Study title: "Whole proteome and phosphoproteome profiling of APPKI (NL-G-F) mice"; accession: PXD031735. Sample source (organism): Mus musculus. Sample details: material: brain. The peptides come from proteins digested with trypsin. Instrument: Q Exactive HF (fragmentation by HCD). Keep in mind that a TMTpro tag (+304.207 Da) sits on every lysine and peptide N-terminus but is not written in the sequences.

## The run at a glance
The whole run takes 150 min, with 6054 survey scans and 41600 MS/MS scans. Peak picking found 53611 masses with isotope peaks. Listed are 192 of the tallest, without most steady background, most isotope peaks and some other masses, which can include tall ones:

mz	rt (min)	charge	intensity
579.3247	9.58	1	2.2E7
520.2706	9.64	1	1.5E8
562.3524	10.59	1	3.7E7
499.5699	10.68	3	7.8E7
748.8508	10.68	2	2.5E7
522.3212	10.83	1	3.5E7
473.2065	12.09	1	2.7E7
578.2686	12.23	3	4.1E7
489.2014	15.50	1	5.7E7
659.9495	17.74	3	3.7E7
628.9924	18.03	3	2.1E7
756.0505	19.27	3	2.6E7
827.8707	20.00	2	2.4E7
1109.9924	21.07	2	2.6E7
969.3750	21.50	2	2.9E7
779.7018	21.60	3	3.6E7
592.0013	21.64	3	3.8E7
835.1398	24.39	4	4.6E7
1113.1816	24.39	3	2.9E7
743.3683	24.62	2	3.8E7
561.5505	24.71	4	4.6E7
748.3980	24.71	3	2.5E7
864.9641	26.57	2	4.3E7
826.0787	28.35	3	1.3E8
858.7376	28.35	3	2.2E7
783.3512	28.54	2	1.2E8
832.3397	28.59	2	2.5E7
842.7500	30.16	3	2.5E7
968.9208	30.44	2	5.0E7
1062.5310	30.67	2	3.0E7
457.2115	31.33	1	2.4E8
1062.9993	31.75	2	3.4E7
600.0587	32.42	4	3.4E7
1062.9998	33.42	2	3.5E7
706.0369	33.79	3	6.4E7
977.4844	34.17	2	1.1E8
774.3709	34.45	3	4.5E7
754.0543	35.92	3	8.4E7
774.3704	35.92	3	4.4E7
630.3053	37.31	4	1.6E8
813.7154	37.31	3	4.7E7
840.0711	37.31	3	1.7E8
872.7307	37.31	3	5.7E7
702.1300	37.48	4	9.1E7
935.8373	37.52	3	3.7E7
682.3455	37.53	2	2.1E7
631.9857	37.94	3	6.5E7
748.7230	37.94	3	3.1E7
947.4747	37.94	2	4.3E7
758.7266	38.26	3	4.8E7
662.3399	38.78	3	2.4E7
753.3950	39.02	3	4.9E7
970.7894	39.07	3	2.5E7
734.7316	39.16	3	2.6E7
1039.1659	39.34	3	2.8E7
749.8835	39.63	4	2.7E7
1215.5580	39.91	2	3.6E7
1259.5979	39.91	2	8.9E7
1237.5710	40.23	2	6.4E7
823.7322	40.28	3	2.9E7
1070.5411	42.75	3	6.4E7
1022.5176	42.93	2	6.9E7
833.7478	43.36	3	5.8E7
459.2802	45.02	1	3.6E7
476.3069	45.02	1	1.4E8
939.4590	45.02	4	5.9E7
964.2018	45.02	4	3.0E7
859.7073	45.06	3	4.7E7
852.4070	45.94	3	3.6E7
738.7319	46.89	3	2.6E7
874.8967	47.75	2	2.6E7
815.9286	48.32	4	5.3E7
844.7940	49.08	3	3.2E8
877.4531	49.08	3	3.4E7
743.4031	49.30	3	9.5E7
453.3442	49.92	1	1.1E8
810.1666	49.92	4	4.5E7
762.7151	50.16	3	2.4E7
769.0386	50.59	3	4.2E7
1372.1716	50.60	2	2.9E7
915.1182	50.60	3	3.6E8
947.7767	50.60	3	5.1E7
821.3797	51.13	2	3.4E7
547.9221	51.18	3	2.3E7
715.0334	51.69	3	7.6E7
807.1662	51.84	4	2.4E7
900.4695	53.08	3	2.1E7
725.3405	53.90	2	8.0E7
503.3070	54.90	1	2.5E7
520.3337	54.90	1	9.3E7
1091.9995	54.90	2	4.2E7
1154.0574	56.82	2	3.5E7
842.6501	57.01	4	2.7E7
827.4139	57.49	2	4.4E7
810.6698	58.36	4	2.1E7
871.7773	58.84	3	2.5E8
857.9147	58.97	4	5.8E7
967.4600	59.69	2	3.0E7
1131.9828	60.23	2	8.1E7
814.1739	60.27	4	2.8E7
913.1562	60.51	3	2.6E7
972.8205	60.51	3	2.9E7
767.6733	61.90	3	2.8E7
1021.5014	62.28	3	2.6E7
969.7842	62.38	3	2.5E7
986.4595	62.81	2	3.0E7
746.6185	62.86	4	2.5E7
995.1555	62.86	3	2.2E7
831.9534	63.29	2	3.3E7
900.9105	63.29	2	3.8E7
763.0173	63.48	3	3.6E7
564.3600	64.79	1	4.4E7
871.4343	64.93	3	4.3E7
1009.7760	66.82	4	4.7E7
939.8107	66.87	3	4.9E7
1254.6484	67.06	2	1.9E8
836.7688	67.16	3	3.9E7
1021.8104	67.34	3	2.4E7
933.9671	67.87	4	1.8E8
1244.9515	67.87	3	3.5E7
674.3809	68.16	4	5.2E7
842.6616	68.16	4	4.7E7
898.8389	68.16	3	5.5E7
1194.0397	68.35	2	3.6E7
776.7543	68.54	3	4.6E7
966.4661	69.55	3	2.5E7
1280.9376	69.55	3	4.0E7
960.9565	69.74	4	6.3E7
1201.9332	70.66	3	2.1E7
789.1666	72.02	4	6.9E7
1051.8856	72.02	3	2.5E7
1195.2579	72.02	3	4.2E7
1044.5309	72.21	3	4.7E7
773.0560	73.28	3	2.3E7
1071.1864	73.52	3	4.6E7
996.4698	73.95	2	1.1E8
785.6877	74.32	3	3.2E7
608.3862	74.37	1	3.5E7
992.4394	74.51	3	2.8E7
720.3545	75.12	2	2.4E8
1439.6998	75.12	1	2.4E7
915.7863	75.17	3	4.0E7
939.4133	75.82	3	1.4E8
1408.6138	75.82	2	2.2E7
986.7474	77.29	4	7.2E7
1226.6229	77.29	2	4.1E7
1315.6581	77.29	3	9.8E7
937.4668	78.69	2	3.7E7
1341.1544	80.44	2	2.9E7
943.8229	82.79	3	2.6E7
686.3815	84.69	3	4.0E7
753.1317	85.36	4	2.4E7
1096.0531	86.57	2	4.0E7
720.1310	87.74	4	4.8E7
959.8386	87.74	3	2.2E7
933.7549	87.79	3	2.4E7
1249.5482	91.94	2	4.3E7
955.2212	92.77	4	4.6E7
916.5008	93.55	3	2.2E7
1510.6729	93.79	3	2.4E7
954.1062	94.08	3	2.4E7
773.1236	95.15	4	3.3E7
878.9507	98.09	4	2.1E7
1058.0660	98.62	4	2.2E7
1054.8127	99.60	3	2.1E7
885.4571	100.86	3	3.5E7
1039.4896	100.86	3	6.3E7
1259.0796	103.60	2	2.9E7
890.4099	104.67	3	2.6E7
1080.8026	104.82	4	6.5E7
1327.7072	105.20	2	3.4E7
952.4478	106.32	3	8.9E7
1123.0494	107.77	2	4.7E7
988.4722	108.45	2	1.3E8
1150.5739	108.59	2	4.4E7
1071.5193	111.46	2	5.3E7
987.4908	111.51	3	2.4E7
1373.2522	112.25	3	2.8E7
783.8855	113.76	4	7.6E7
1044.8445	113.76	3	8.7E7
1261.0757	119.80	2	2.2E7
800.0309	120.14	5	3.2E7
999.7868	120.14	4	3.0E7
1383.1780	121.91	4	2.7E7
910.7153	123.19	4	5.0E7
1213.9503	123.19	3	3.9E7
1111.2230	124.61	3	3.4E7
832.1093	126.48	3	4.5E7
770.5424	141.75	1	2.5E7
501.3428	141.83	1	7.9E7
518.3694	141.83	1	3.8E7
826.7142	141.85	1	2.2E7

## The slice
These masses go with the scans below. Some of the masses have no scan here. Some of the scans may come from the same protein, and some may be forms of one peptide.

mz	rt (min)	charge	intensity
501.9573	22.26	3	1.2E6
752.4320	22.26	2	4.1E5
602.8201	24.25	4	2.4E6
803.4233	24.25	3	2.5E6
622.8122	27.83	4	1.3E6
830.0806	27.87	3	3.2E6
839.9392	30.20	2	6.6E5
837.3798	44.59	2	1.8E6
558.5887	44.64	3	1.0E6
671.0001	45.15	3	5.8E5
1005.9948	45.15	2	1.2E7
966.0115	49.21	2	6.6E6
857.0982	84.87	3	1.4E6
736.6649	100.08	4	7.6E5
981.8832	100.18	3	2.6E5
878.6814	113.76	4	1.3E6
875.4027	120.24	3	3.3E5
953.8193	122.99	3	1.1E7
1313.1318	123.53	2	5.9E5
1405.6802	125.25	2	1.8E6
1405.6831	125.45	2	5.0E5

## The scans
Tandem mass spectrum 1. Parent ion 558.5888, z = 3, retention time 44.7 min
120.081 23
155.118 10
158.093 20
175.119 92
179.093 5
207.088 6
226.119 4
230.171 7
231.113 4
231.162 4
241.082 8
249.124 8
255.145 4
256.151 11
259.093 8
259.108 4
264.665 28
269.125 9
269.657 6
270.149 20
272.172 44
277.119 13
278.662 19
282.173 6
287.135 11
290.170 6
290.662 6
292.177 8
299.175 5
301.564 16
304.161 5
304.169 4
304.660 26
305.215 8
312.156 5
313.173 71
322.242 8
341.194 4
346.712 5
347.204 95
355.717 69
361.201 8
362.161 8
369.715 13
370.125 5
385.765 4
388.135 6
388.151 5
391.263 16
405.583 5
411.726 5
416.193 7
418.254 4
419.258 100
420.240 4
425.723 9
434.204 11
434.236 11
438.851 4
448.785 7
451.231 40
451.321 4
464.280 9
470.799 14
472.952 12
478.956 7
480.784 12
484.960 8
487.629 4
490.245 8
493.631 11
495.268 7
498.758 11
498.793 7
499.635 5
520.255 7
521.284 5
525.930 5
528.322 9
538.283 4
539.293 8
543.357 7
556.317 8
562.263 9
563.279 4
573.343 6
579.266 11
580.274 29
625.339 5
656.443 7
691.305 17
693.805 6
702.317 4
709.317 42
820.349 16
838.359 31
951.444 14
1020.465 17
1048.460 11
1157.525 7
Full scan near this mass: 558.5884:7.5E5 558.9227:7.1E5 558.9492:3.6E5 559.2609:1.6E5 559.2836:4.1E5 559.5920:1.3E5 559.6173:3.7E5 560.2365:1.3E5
Ions assigned:
| m/z | ion |
|---|---|
| 175.119 | y1 +R |
| 304.161 | y2 +E |
| 451.231 | y3 +F |
| 226.119 | y3²⁺ |
| 580.274 | y4 +E |
| 709.317 | y5 +E |
| 838.359 | y6 +E |
| 951.444 | y7 +L |
| 419.258 | b1 +N |
| 556.317 | b2 +H |
| 278.662 | b2²⁺ |
| 362.161 | b3²⁺ +S[Phospho] |
| 158.093 | y1-NH3 |
| 287.135 | y2-NH3 |
| 434.204 | y3-NH3 |
| 562.263 | y4-H2O |
| 691.305 | y5-H2O |
| 820.349 | y6-H2O |
| 1020.465 | y8-H3PO4 |
| 1157.525 | y9-H3PO4 |
| 579.266 | y9-H3PO4²⁺ |
| 539.293 | b2-NH3 |
| 269.657 | b2-H2O²⁺ |
| 270.149 | b2-NH3²⁺ |
| 625.339 | b3-H3PO4 |
| 313.173 | b3-H3PO4²⁺ |
| 369.715 | b4-H3PO4²⁺ |
| 434.236 | b5-H3PO4²⁺ |
| 498.758 | b6-H3PO4²⁺ |
| 563.279 | b7-H3PO4²⁺ |
| 391.263 | a1 |
| 528.322 | a2 |
| 525.930 | precursor-H3PO4³⁺ |
| 241.082 | int EE-H2O |
| 249.124 | int EF-CO |
| 259.093 | int EE |
| 259.108 | int EF-H2O |
| 277.119 | int EF |
| 370.125 | int EEE-H2O |
| 388.135 | int EEE |
| 120.081 | immonium F |
| 305.215 | tag ion |
Best candidate: NHS[Phospho]LEEEFER (99%)

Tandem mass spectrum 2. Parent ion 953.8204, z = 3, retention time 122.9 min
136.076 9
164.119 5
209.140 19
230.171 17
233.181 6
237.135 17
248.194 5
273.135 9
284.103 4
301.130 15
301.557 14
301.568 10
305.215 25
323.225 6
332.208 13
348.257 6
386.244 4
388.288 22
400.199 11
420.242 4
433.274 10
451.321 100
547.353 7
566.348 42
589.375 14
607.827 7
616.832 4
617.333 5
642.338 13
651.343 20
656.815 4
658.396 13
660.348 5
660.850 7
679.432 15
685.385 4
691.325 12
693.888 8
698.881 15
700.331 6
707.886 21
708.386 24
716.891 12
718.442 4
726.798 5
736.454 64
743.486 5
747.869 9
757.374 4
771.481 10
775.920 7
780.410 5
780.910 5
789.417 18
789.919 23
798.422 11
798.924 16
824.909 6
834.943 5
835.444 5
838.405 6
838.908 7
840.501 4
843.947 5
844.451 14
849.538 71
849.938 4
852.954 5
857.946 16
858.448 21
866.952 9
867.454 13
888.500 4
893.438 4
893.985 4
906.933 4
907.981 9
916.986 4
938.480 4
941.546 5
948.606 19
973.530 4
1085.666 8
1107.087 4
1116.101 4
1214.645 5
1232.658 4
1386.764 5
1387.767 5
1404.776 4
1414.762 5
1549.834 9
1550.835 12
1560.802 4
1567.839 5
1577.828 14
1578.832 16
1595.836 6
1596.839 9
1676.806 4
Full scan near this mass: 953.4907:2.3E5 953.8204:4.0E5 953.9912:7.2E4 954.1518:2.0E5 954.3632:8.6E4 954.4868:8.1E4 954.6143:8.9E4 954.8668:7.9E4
Ions assigned:
| m/z | ion |
|---|---|
| 451.321 | y1 +K |
| 566.348 | y2 +D |
| 679.432 | y3 +L |
| 736.454 | y4 +G |
| 849.538 | y5 +L |
| 948.606 | y6 +V |
| 1085.666 | y7 +H |
| 857.946 | y12²⁺ |
| 433.274 | b1 +Q |
| 589.375 | b2 +R |
| 718.442 | y4-H2O |
| 658.396 | b3-H3PO4 |
| 771.481 | b4-H3PO4 |
| 386.244 | b4-H3PO4²⁺ |
| 938.480 | b5-H2O |
| 1232.658 | b9-H3PO4 |
| 616.832 | b9-H3PO4²⁺ |
| 656.815 | b9-H2O²⁺ |
| 660.348 | b10-H3PO4²⁺ |
| 700.331 | b10-H2O²⁺ |
| 716.891 | b11-H3PO4²⁺ |
| 838.405 | b12-H3PO4²⁺ |
| 906.933 | b13-H3PO4²⁺ |
| 136.076 | immonium Y |
| 305.215 | tag ion |
| 617.333 | b9-H3PO4²⁺ iso1 |
| 660.850 | b10-H3PO4²⁺ iso1 |
| 838.908 | b12-H3PO4²⁺ iso1 |
| 858.448 | y12²⁺ iso1 |
Best candidate: QRS[Phospho]LSTSGESLY[Phospho]HVLGLDK isolated at M+1 (80%) / QRS[Phospho]LSTSGES[Phospho]LYHVLGLDK isolated at M+1 (10%)

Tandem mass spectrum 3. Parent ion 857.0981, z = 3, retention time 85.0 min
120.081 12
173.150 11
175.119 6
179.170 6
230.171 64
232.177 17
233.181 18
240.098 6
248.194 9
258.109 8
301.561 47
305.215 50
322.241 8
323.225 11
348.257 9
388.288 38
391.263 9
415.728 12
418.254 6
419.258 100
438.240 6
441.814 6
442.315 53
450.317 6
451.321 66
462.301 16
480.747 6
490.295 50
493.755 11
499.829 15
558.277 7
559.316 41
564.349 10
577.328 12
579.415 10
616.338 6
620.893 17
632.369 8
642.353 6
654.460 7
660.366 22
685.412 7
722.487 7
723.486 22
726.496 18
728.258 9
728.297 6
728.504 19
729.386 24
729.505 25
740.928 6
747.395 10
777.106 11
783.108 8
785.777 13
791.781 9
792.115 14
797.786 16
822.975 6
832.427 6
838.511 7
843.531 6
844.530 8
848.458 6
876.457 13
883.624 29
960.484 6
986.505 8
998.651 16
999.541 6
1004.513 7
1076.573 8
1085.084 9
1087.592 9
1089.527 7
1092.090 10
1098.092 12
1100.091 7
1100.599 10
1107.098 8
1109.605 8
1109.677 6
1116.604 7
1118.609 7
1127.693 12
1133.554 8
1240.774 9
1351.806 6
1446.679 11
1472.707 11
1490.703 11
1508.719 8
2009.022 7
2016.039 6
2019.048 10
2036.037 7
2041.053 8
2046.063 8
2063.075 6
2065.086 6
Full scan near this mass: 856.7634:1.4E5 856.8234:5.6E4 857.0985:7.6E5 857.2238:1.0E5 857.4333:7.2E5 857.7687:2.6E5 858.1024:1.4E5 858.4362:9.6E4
Ions assigned:
| m/z | ion |
|---|---|
| 451.321 | y1 +K |
| 883.624 | y2 +K |
| 442.315 | y2²⁺ |
| 998.651 | y3 +D |
| 499.829 | y3²⁺ |
| 1127.693 | y4 +E |
| 564.349 | y4²⁺ |
| 1240.774 | y5 +L |
| 620.893 | y5²⁺ |
| 685.412 | y6²⁺ +E |
| 822.975 | y8²⁺ +FQ |
| 419.258 | b1 +N |
| 490.295 | b2 +A |
| 577.328 | b3 +S |
| 1109.677 | y4-H2O |
| 1351.806 | y6-H2O |
| 740.928 | y7-NH3²⁺ |
| 559.316 | b3-H2O |
| 660.366 | b4-H3PO4 |
| 391.263 | a1 |
| 462.301 | a2 |
| 120.081 | immonium F |
| 305.215 | tag ion |
Best candidate: NAST[Phospho]S[Phospho]FQELEDKK (90%) / NAS[Phospho]TS[Phospho]FQELEDKK (10%)

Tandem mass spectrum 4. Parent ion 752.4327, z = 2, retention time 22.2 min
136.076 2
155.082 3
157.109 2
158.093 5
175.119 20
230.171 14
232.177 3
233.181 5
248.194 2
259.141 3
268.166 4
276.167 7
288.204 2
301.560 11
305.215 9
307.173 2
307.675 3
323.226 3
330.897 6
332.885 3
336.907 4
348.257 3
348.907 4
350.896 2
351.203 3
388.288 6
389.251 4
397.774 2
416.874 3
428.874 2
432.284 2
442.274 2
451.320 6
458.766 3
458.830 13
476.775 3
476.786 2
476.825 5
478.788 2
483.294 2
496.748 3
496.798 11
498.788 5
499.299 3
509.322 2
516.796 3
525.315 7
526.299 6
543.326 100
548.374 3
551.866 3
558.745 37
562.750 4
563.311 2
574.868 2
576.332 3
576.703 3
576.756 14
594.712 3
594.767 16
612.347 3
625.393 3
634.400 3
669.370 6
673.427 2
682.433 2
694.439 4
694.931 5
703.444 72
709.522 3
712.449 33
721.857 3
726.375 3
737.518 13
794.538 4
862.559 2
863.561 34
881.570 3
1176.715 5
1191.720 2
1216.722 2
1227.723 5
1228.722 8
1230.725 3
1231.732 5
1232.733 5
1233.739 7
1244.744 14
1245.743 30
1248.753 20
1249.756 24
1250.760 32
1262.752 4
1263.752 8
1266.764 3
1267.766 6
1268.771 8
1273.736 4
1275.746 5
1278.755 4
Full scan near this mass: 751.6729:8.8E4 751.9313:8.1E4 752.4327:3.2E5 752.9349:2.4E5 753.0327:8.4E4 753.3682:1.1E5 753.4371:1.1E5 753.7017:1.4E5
Ions assigned:
| m/z | ion |
|---|---|
| 175.119 | y1 +R |
| 276.167 | y2 +T |
| 389.251 | y3 +L |
| 543.326 | y5 +PG |
| 737.518 | b1 +K |
| 794.538 | b2 +G |
| 157.109 | y1-H2O |
| 158.093 | y1-NH3 |
| 259.141 | y2-NH3 |
| 525.315 | y5-H2O |
| 526.299 | y5-NH3 |
| 612.347 | y6-H3PO4 |
| 669.370 | y7-H3PO4 |
| 863.561 | b3-H3PO4 |
| 509.322 | b5-H3PO4²⁺ |
| 709.522 | a1 |
| 703.444 | precursor-H3PO4²⁺ |
| 268.166 | int PGL |
| 305.215 | tag ion |
Best candidate: KGS[Phospho]PGLTR (90%)

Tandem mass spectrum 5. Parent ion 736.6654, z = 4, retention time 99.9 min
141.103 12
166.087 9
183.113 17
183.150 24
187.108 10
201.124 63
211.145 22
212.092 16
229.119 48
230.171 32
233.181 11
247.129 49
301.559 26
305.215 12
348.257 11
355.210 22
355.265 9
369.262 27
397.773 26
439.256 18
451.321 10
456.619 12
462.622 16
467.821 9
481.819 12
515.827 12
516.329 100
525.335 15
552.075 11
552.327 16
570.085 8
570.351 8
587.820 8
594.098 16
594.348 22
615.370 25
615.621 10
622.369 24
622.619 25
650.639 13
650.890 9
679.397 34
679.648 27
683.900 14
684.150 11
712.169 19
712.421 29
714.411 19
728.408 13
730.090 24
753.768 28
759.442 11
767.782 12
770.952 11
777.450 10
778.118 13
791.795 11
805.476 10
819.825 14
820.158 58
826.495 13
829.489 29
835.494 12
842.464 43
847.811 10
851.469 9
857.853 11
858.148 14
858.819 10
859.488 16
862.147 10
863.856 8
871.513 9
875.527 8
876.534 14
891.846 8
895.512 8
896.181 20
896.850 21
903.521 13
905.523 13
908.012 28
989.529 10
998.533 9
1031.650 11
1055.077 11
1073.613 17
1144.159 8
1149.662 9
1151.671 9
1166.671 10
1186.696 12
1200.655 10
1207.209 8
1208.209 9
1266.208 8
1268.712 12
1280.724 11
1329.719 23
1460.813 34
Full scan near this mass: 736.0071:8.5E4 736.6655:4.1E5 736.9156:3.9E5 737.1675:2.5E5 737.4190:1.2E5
Ions assigned:
| m/z | ion |
|---|---|
| 247.129 | y2 +DL |
| 570.351 | y5 +PLL |
| 1460.813 | y14 |
| 859.488 | y16²⁺ +TR |
| 908.012 | y17²⁺ +P |
| 369.262 | b1²⁺ +K |
| 397.773 | b2²⁺ +G |
| 481.819 | b4²⁺ +PA |
| 862.147 | b19³⁺ |
| 229.119 | y2-H2O |
| 1055.077 | y21-H3PO4²⁺ |
| 1031.650 | b5-H3PO4 |
| 516.329 | b5-H3PO4²⁺ |
| 712.169 | precursor-H3PO4⁴⁺ |
| 355.210 | int PTR |
| 439.256 | int PLLD |
| 305.215 | tag ion |
| 712.421 | precursor-H3PO4⁴⁺ iso1 |
Best candidate: KGPAS[Phospho]PTRPAAPRPTEAPLLDL (90%)

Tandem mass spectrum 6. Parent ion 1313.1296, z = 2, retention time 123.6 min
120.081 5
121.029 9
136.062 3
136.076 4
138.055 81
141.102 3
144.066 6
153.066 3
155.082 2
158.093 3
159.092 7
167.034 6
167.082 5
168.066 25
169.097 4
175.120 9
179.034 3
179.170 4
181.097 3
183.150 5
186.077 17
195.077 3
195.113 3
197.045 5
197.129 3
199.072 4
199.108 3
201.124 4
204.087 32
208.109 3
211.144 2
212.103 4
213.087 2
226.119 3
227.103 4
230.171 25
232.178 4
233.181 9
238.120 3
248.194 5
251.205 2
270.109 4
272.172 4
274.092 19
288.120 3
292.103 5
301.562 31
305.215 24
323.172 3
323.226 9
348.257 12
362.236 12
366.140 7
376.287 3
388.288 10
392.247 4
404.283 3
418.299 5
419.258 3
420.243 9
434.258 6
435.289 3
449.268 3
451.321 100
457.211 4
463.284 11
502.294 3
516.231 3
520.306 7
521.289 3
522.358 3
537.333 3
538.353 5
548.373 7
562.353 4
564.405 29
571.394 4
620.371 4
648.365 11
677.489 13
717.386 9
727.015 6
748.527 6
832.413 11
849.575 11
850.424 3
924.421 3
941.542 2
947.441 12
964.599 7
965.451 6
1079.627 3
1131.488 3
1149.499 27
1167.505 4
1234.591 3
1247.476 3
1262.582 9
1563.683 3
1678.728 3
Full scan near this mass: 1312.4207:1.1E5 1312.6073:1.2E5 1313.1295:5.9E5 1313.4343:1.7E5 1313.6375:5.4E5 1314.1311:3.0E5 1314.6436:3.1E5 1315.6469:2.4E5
Ions assigned:
| m/z | ion |
|---|---|
| 451.321 | y1 +K |
| 564.405 | y2 +I |
| 677.489 | y3 +L |
| 748.527 | y4 +A |
| 849.575 | y5 +T |
| 964.599 | y6 +D |
| 1079.627 | y7 +D |
| 362.236 | b1 +G |
| 463.284 | b2 +T |
| 520.306 | b3 +G |
| 648.365 | b4 +Q |
| 850.424 | b6 +SD |
| 965.451 | b7 +D |
| 1247.476 | b9 +S[Phospho]D |
| 502.294 | b3-H2O |
| 717.386 | b5-H2O |
| 832.413 | b6-H2O |
| 947.441 | b7-H2O |
| 1149.499 | b9-H3PO4 |
| 1262.582 | b10-H3PO4 |
| 1563.683 | b12-H3PO4 |
| 1678.728 | b13-H3PO4 |
| 435.289 | a2 |
| 620.371 | a4 |
| 270.109 | int DTA-H2O |
| 288.120 | int DTA |
| 159.092 | immonium W |
| 305.215 | tag ion |
Best candidate: GTGQSDDS[Phospho]DIWDDTALIK (90%) / GTGQS[Phospho]DDSDIWDDTALIK (5%)

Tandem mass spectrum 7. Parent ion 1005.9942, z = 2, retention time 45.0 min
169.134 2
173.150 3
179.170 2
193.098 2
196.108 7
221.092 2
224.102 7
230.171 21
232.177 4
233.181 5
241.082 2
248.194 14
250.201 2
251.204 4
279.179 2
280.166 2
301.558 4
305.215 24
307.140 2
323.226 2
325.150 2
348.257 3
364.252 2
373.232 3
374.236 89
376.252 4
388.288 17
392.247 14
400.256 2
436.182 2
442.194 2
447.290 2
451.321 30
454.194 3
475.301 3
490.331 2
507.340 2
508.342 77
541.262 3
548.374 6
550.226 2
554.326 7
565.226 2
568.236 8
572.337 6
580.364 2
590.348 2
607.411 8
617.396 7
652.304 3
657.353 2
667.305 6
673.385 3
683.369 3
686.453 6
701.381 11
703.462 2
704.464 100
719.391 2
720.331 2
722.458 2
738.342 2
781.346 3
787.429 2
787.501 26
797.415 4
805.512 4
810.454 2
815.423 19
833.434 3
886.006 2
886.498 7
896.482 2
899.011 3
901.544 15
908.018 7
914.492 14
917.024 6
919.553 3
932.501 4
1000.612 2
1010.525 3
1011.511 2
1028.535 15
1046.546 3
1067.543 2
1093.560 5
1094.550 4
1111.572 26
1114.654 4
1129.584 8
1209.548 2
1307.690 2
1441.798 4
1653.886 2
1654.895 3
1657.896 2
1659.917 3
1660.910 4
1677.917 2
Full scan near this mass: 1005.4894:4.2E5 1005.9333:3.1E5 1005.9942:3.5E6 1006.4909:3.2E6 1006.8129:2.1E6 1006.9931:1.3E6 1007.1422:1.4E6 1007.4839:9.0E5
Ions assigned:
| m/z | ion |
|---|---|
| 451.321 | y1 +K |
| 508.342 | y2 +G |
| 607.411 | y3 +V |
| 704.464 | y4 +P |
| 490.331 | y2-H2O |
| 686.453 | y4-H2O |
| 787.501 | y5-H3PO4 |
| 901.544 | y6-H3PO4 |
| 1000.612 | y7-H3PO4 |
| 1114.654 | y8-H3PO4 |
| 1441.798 | y11-H3PO4 |
| 572.337 | b3-H3PO4 |
| 652.304 | b3-H2O |
| 701.381 | b4-H3PO4 |
| 781.346 | b4-H2O |
| 815.423 | b5-H3PO4 |
| 914.492 | b6-H3PO4 |
| 1028.535 | b7-H3PO4 |
| 1209.548 | b8-H3PO4 |
| 541.262 | a2 |
| 442.194 | int PTEN |
| 305.215 | tag ion |
Best candidate: S[Phospho]PTENVNT[Phospho]PVGK (98%)

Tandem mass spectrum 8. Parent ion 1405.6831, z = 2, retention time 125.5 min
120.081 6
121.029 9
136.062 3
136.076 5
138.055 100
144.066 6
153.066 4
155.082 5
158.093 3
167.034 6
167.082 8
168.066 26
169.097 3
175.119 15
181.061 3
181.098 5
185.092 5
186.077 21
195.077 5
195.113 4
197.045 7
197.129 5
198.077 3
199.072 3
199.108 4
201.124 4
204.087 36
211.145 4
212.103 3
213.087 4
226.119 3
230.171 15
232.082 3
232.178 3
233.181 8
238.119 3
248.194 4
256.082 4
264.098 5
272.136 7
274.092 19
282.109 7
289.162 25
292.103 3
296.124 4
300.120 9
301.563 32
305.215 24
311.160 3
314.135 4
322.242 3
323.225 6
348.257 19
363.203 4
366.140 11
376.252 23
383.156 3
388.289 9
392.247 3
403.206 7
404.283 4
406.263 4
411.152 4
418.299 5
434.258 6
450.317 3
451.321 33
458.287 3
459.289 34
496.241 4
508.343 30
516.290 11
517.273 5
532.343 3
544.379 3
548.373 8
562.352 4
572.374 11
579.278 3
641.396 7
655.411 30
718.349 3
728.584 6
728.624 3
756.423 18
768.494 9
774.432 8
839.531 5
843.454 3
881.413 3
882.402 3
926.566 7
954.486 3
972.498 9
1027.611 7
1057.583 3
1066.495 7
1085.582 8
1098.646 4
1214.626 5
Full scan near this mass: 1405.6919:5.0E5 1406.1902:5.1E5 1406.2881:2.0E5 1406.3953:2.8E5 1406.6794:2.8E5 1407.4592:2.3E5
Ions assigned:
| m/z | ion |
|---|---|
| 451.321 | y1 +K |
| 508.343 | y2 +G |
| 655.411 | y3 +F |
| 768.494 | y4 +I |
| 839.531 | y5 +A |
| 926.566 | y6 +S |
| 1027.611 | y7 +T |
| 1098.646 | y8 +A |
| 376.252 | b1 +A |
| 459.289 | b2-H3PO4 |
| 572.374 | b3-H3PO4 |
| 774.432 | b5-H3PO4 |
| 348.257 | a1 |
| 120.081 | immonium F |
| 305.215 | tag ion |
Best candidate: AT[Phospho]LSDSEIETNS[Phospho]ATSAIFGK (55%) / AT[Phospho]LSDSEIET[Phospho]NSATSAIFGK (30%) / AT[Phospho]LSDS[Phospho]EIETNSATSAIFGK (5%)

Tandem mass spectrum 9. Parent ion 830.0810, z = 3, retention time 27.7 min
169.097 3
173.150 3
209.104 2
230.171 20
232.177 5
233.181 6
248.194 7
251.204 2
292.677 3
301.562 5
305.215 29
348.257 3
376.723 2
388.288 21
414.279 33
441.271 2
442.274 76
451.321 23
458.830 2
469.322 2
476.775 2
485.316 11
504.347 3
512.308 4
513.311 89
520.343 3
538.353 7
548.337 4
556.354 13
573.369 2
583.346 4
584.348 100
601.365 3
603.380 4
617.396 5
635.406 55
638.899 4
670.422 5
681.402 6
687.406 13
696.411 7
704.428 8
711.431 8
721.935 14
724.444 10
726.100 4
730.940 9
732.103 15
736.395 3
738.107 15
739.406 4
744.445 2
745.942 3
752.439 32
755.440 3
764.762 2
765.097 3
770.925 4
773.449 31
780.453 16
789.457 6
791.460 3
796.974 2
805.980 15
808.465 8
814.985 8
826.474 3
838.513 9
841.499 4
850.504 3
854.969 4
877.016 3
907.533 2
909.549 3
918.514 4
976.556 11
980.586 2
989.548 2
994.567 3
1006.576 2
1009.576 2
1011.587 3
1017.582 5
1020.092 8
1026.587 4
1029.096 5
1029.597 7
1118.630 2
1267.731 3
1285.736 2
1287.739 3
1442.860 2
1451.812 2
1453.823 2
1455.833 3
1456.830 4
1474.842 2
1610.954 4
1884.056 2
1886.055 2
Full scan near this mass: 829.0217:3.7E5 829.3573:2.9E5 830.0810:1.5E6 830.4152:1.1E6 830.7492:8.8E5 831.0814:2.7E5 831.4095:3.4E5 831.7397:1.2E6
Ions assigned:
| m/z | ion |
|---|---|
| 451.321 | y1 +K |
| 538.353 | y2 +S |
| 635.406 | y3 +P |
| 442.274 | b1 +H |
| 513.311 | b2 +A |
| 584.348 | b3 +A |
| 292.677 | b3²⁺ |
| 681.402 | b4 +P |
| 752.439 | b5 +A |
| 376.723 | b5²⁺ |
| 520.343 | y2-H2O |
| 617.396 | y3-H2O |
| 704.428 | y4-H3PO4 |
| 918.514 | b7-H3PO4 |
| 989.548 | b8-H3PO4 |
| 711.431 | b9-H3PO4²⁺ |
| 414.279 | a1 |
| 485.316 | a2 |
| 556.354 | a3 |
| 724.444 | a5 |
| 169.097 | int AP |
| 504.347 | int AK |
| 305.215 | tag ion |
Best candidate: HAAPAPS[Phospho]AKS[Phospho]S[Phospho]PSK (98%)

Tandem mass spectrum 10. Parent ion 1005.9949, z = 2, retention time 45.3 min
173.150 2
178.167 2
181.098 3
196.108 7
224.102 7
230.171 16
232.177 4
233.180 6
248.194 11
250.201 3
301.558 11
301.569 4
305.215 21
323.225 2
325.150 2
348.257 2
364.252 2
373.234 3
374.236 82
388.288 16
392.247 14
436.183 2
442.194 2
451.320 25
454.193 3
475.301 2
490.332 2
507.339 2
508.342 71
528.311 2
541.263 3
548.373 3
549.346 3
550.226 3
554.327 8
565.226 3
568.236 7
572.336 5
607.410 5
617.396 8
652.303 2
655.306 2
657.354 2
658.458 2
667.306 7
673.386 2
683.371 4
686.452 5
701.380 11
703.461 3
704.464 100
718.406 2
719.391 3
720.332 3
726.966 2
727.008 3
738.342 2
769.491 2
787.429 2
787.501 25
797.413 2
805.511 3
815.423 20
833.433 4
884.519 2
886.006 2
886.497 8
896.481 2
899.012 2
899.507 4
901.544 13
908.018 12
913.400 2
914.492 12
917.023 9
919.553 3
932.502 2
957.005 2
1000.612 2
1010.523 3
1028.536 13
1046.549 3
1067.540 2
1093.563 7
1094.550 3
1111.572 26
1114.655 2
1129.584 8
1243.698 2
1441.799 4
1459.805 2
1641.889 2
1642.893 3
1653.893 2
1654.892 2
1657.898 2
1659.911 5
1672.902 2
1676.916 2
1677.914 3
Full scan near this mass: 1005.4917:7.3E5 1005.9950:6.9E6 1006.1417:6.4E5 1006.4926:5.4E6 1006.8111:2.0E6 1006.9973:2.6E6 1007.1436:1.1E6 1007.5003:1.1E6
The same precursor as scan 7 and at about the same time. Shared peaks include that scan's y1, y2, y3 and y4.
Ions assigned:
| m/z | ion |
|---|---|
| 451.320 | y1 +K |
| 508.342 | y2 +G |
| 607.410 | y3 +V |
| 704.464 | y4 +P |
| 913.400 | b5 |
| 490.332 | y2-H2O |
| 686.452 | y4-H2O |
| 787.501 | y5-H3PO4 |
| 901.544 | y6-H3PO4 |
| 1000.612 | y7-H3PO4 |
| 1114.655 | y8-H3PO4 |
| 1243.698 | y9-H3PO4 |
| 1441.799 | y11-H3PO4 |
| 572.336 | b3-H3PO4 |
| 652.303 | b3-H2O |
| 701.380 | b4-H3PO4 |
| 815.423 | b5-H3PO4 |
| 914.492 | b6-H3PO4 |
| 1028.536 | b7-H3PO4 |
| 957.005 | precursor-H3PO4²⁺ |
| 442.194 | int PTEN |
| 541.263 | int PTENV |
| 655.306 | int PTENVN |
| 305.215 | tag ion |
Best candidate: S[Phospho]PTENVNT[Phospho]PVGK (95%)

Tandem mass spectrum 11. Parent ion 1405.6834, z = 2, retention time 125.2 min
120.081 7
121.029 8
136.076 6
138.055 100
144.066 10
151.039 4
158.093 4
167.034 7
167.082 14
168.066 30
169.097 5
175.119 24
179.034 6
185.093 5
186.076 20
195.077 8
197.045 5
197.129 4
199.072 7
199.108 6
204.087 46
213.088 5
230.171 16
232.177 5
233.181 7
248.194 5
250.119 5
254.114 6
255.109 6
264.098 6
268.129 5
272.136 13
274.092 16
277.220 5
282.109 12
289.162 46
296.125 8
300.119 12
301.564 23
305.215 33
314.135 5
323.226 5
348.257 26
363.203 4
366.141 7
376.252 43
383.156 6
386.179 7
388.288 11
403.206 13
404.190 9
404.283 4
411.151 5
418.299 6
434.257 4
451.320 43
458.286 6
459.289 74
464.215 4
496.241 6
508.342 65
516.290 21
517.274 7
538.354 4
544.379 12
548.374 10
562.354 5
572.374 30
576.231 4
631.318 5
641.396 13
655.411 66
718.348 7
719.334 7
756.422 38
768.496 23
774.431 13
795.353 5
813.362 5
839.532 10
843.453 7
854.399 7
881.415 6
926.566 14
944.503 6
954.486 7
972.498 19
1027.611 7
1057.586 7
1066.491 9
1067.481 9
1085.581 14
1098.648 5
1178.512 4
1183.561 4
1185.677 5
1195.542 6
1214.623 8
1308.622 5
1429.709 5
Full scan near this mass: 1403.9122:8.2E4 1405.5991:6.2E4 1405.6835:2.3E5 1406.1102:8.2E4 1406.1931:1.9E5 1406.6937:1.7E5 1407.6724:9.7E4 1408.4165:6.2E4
Ions assigned:
| m/z | ion |
|---|---|
| 451.320 | y1 +K |
| 508.342 | y2 +G |
| 655.411 | y3 +F |
| 768.496 | y4 +I |
| 839.532 | y5 +A |
| 926.566 | y6 +S |
| 1027.611 | y7 +T |
| 1098.648 | y8 +A |
| 1185.677 | y9 +S |
| 376.252 | b1 +A |
| 459.289 | b2-H3PO4 |
| 572.374 | b3-H3PO4 |
| 774.431 | b5-H3PO4 |
| 854.399 | b5-H2O |
| 1183.561 | b8-H3PO4 |
| 348.257 | a1 |
| 120.081 | immonium F |
| 305.215 | tag ion |
Best candidate: AT[Phospho]LSDS[Phospho]EIETNSATSAIFGK (80%) / AT[Phospho]LSDSEIET[Phospho]NSATSAIFGK (5%)

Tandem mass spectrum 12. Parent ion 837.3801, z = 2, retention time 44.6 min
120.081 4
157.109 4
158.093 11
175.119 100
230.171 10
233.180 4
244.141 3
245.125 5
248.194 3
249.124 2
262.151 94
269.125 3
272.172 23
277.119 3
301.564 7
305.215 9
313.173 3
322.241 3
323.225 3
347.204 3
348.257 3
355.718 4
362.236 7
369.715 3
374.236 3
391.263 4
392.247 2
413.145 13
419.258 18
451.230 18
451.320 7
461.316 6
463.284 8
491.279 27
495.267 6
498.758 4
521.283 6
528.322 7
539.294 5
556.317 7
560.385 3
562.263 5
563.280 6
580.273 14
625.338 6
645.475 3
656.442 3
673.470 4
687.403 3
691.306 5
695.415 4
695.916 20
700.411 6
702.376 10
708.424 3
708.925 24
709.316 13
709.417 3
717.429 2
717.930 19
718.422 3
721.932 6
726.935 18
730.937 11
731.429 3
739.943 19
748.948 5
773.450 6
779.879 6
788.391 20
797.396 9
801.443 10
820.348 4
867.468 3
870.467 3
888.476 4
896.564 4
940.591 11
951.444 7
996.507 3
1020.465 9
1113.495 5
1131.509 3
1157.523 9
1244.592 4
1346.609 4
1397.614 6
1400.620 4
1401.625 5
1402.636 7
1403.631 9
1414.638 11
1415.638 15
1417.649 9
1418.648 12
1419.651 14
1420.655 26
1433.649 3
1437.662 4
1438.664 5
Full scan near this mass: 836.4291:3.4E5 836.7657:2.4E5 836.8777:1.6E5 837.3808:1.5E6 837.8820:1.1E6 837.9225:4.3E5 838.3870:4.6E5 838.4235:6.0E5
The same neutral mass as scan 1, in a different charge state and at about the same time. Recurring here: that scan's b1, b2, y1, y3, y4, y5 and y7.
Ions assigned:
| m/z | ion |
|---|---|
| 175.119 | y1 +R |
| 451.230 | y3 +FE |
| 580.273 | y4 +E |
| 709.316 | y5 +E |
| 951.444 | y7 +LE |
| 419.258 | b1 +N |
| 556.317 | b2 +H |
| 157.109 | y1-H2O |
| 158.093 | y1-NH3 |
| 562.263 | y4-H2O |
| 691.306 | y5-H2O |
| 820.348 | y6-H2O |
| 1020.465 | y8-H3PO4 |
| 1157.523 | y9-H3PO4 |
| 539.294 | b2-NH3 |
| 625.338 | b3-H3PO4 |
| 867.468 | b5-H3PO4 |
| 996.507 | b6-H3PO4 |
| 498.758 | b6-H3PO4²⁺ |
| 563.280 | b7-H3PO4²⁺ |
| 391.263 | a1 |
| 528.322 | a2 |
| 788.391 | precursor-H3PO4²⁺ |
| 120.081 | immonium F |
| 305.215 | tag ion |
Best candidate: NHS[Phospho]LEEEFER (99%)

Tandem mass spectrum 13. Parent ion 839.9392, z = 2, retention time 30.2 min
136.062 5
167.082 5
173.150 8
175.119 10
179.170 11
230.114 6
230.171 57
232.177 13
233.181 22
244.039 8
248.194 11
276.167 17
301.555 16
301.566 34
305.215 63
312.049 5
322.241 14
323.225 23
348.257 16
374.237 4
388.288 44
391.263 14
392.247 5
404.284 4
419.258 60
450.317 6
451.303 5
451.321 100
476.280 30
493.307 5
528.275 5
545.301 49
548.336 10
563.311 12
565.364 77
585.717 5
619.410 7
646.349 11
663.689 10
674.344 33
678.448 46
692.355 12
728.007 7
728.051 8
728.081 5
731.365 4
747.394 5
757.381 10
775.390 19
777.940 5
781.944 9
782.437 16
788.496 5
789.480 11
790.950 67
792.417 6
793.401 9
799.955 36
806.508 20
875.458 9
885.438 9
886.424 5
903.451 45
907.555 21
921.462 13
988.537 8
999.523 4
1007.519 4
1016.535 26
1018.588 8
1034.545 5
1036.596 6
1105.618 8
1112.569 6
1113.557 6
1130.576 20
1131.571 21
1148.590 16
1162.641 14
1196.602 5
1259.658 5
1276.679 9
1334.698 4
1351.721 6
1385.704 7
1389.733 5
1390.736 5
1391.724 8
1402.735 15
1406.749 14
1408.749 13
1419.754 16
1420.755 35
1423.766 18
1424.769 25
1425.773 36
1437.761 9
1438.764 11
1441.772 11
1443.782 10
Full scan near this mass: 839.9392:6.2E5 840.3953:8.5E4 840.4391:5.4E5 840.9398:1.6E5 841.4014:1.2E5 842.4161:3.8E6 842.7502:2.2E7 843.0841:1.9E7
Ions assigned:
| m/z | ion |
|---|---|
| 451.321 | y1 +K |
| 565.364 | y2 +N |
| 678.448 | y3 +L |
| 806.508 | y4 +Q |
| 907.555 | y5 +T |
| 1036.596 | y6 +E |
| 419.258 | b1 +N |
| 476.280 | b2 +G |
| 548.336 | y2-NH3 |
| 788.496 | y4-H2O |
| 789.480 | y4-NH3 |
| 1018.588 | y6-H2O |
| 1105.618 | y7-H3PO4 |
| 1162.641 | y8-H3PO4 |
| 545.301 | b3-H3PO4 |
| 674.344 | b4-H3PO4 |
| 775.390 | b5-H3PO4 |
| 903.451 | b6-H3PO4 |
| 1016.535 | b7-H3PO4 |
| 1130.576 | b8-H3PO4 |
| 391.263 | a1 |
| 790.950 | precursor-H3PO4²⁺ |
| 230.114 | int TQ |
| 305.215 | tag ion |
| 1131.571 | b8-H3PO4 iso1 |
Best candidate: NGS[Phospho]ETQLNK (85%) / NGSET[Phospho]QLNK (10%)

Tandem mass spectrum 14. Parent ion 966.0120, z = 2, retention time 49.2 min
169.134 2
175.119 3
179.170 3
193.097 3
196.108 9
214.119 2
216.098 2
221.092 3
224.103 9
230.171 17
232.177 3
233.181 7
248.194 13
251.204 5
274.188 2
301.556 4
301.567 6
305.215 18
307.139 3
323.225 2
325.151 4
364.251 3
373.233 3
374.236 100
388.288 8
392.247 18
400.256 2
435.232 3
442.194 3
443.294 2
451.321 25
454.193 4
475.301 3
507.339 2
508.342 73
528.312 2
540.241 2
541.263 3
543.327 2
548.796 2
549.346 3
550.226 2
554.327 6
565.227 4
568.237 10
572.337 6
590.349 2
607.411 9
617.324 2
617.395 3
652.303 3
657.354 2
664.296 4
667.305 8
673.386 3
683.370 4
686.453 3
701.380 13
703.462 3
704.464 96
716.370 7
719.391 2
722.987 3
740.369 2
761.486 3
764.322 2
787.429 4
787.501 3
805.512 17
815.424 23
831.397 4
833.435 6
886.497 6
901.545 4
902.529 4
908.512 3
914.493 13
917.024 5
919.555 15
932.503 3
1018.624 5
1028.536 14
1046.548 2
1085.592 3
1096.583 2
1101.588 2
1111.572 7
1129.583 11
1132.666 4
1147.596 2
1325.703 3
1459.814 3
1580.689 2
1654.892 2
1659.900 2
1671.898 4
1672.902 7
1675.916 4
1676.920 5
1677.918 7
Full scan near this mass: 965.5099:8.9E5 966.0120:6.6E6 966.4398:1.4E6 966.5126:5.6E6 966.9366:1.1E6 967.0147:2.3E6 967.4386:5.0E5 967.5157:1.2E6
Relative to scan 7, this peptide measures about 79.96 Da lighter. The peaks in common include scan 7's y1, y2, y3 and y4.
Ions assigned:
| m/z | ion |
|---|---|
| 451.321 | y1 +K |
| 508.342 | y2 +G |
| 607.411 | y3 +V |
| 704.464 | y4 +P |
| 805.512 | y5 +T |
| 919.555 | y6 +N |
| 1018.624 | y7 +V |
| 1132.666 | y8 +N |
| 1459.814 | y11 +PTE |
| 686.453 | y4-H2O |
| 787.501 | y5-H2O |
| 901.545 | y6-H2O |
| 902.529 | y6-NH3 |
| 572.337 | b3-H3PO4 |
| 652.303 | b3-H2O |
| 701.380 | b4-H3PO4 |
| 815.424 | b5-H3PO4 |
| 914.493 | b6-H3PO4 |
| 1028.536 | b7-H3PO4 |
| 1129.583 | b8-H3PO4 |
| 1325.703 | b10-H3PO4 |
| 917.024 | precursor-H3PO4²⁺ |
| 214.119 | int NV |
| 216.098 | int NT |
| 442.194 | int PTEN |
| 541.263 | int PTENV |
| 305.215 | tag ion |
Best candidate: S[Phospho]PTENVNTPVGK (90%) / SPT[Phospho]ENVNTPVGK (5%)

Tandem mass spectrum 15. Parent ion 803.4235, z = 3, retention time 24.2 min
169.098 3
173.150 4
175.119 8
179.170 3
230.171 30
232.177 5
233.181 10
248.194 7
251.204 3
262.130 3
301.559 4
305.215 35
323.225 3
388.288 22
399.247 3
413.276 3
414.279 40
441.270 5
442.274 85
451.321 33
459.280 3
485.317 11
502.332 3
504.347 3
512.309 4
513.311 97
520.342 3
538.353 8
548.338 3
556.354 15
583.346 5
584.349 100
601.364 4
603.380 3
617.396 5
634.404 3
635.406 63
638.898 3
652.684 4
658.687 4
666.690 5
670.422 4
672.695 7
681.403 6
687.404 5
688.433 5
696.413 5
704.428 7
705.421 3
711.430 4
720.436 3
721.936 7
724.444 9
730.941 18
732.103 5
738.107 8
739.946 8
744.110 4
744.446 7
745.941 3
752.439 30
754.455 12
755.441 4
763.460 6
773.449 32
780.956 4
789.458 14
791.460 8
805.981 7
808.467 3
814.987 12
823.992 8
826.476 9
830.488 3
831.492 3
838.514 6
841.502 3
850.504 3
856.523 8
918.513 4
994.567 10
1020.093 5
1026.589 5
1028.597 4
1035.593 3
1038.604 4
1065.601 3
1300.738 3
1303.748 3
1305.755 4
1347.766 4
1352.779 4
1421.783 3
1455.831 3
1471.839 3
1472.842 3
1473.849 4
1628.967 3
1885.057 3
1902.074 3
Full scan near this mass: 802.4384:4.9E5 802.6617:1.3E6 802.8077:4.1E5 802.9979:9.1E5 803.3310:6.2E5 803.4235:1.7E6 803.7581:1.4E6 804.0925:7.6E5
Against scan 9, this peptide measures about 79.97 Da lighter. The peaks in common include scan 9's b1, b2, b3, b4, b5, y1, y2 and y3.
Ions assigned:
| m/z | ion |
|---|---|
| 451.321 | y1 +K |
| 538.353 | y2 +S |
| 635.406 | y3 +P |
| 442.274 | b1 +H |
| 513.311 | b2 +A |
| 584.349 | b3 +A |
| 681.403 | b4 +P |
| 752.439 | b5 +A |
| 520.342 | y2-H2O |
| 617.396 | y3-H2O |
| 704.428 | y4-H3PO4 |
| 791.460 | y5-H3PO4 |
| 918.513 | b7-H3PO4 |
| 711.430 | b9-H3PO4²⁺ |
| 414.279 | a1 |
| 485.317 | a2 |
| 556.354 | a3 |
| 724.444 | a5 |
| 169.098 | int AP |
| 504.347 | int AK |
| 305.215 | tag ion |
Best candidate: HAAPAPS[Phospho]AKSS[Phospho]PSK (85%) / HAAPAPSAKS[Phospho]S[Phospho]PSK (5%) / HAAPAPS[Phospho]AKS[Phospho]SPSK (5%)

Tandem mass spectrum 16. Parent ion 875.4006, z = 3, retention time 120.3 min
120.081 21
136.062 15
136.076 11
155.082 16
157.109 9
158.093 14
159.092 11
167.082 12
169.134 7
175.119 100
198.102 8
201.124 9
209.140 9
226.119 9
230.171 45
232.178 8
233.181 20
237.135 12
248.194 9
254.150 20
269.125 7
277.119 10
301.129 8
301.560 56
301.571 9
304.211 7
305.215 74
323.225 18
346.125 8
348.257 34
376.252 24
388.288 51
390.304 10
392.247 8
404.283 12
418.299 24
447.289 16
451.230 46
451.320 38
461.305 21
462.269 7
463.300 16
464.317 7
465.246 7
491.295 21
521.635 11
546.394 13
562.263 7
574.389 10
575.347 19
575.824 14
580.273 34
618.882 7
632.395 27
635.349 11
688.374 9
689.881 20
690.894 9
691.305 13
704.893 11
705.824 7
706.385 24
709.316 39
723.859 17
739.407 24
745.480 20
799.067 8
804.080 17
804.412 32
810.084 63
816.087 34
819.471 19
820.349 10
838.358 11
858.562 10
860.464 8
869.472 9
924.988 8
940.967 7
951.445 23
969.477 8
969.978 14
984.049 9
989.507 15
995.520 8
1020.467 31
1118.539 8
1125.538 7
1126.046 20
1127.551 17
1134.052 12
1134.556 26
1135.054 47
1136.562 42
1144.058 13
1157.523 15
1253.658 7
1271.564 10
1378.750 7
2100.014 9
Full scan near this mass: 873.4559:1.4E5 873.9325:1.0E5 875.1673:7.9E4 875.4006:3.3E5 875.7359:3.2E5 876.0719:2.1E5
Compared with scan 12, the neutral mass is about 950.43 Da heavier. Recurring here: scan 12's y1, y3, y4, y5 and y7.
Ions assigned:
| m/z | ion |
|---|---|
| 175.119 | y1 +R |
| 451.230 | y3 +FE |
| 226.119 | y3²⁺ |
| 580.273 | y4 +E |
| 709.316 | y5 +E |
| 838.358 | y6 +E |
| 951.445 | y7 +L |
| 491.295 | b1 +W |
| 635.349 | b3 +GS |
| 706.385 | b4 +A |
| 819.471 | b5 +L |
| 157.109 | y1-H2O |
| 158.093 | y1-NH3 |
| 562.263 | y4-H2O |
| 691.305 | y5-H2O |
| 820.349 | y6-H2O |
| 1020.467 | y8-H3PO4 |
| 1157.523 | y9-H3PO4 |
| 1271.564 | y10-H3PO4 |
| 688.374 | b4-H2O |
| 704.893 | b10-H3PO4²⁺ |
| 463.300 | a1 |
| 120.081 | immonium F |
| 159.092 | immonium W |
| 305.215 | tag ion |
Best candidate: WGSALLS[Phospho]RNHS[Phospho]LEEEFER (99%)

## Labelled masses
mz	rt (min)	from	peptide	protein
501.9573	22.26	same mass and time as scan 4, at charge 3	KGS[Phospho]PGLTR	Pex5l
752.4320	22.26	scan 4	KGS[Phospho]PGLTR	Pex5l
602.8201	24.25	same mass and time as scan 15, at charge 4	HAAPAPS[Phospho]AKSS[Phospho]PSK (site uncertain)	Crmp1
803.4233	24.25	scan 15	HAAPAPS[Phospho]AKSS[Phospho]PSK (site uncertain)	Crmp1
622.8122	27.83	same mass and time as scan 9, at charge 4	HAAPAPS[Phospho]AKS[Phospho]S[Phospho]PSK	Crmp1
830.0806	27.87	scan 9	HAAPAPS[Phospho]AKS[Phospho]S[Phospho]PSK	Crmp1
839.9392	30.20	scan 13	NGS[Phospho]ETQLNK (site uncertain)	Madd
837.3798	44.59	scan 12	NHS[Phospho]LEEEFER	Pex5l
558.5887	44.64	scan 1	NHS[Phospho]LEEEFER	Pex5l
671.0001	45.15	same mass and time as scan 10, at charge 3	S[Phospho]PTENVNT[Phospho]PVGK	Madd
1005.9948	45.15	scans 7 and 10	S[Phospho]PTENVNT[Phospho]PVGK	Madd
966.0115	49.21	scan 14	S[Phospho]PTENVNTPVGK (site uncertain)	Madd
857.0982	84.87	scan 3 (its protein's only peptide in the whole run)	NAST[Phospho]S[Phospho]FQELEDKK (site uncertain)	Dnajc2 (rests on one peptide)
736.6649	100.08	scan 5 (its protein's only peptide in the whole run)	KGPAS[Phospho]PTRPAAPRPTEAPLLDL	Dnm1 (rests on one peptide)
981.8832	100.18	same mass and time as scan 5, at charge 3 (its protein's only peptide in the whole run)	KGPAS[Phospho]PTRPAAPRPTEAPLLDL	Dnm1 (rests on one peptide)
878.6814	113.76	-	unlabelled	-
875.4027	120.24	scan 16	WGSALLS[Phospho]RNHS[Phospho]LEEEFER	Pex5l
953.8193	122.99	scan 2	QRS[Phospho]LSTSGESLY[Phospho]HVLGLDK isolated at M+1 (site uncertain)	Dnajc5
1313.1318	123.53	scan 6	GTGQSDDS[Phospho]DIWDDTALIK (site uncertain)	Smn1
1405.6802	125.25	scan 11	AT[Phospho]LSDS[Phospho]EIETNSATSAIFGK (site uncertain)	Madd
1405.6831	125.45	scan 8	AT[Phospho]LSDSEIETNS[Phospho]ATSAIFGK (site uncertain)	Madd

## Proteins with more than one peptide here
- Scans 1, 4, 12 and 16: 3 peptides of PEX5-related protein (Pex5l, Q8C437). These scans cover residues 192-209 and 376-383 of its 567 residues.
- Scans 7, 8, 10, 11, 13 and 14: 3 peptides of MAP kinase-activating death domain protein (Madd, Q80U28). These scans cover residues 1058-1069, 1234-1253 and 1497-1505 of its 1577 residues.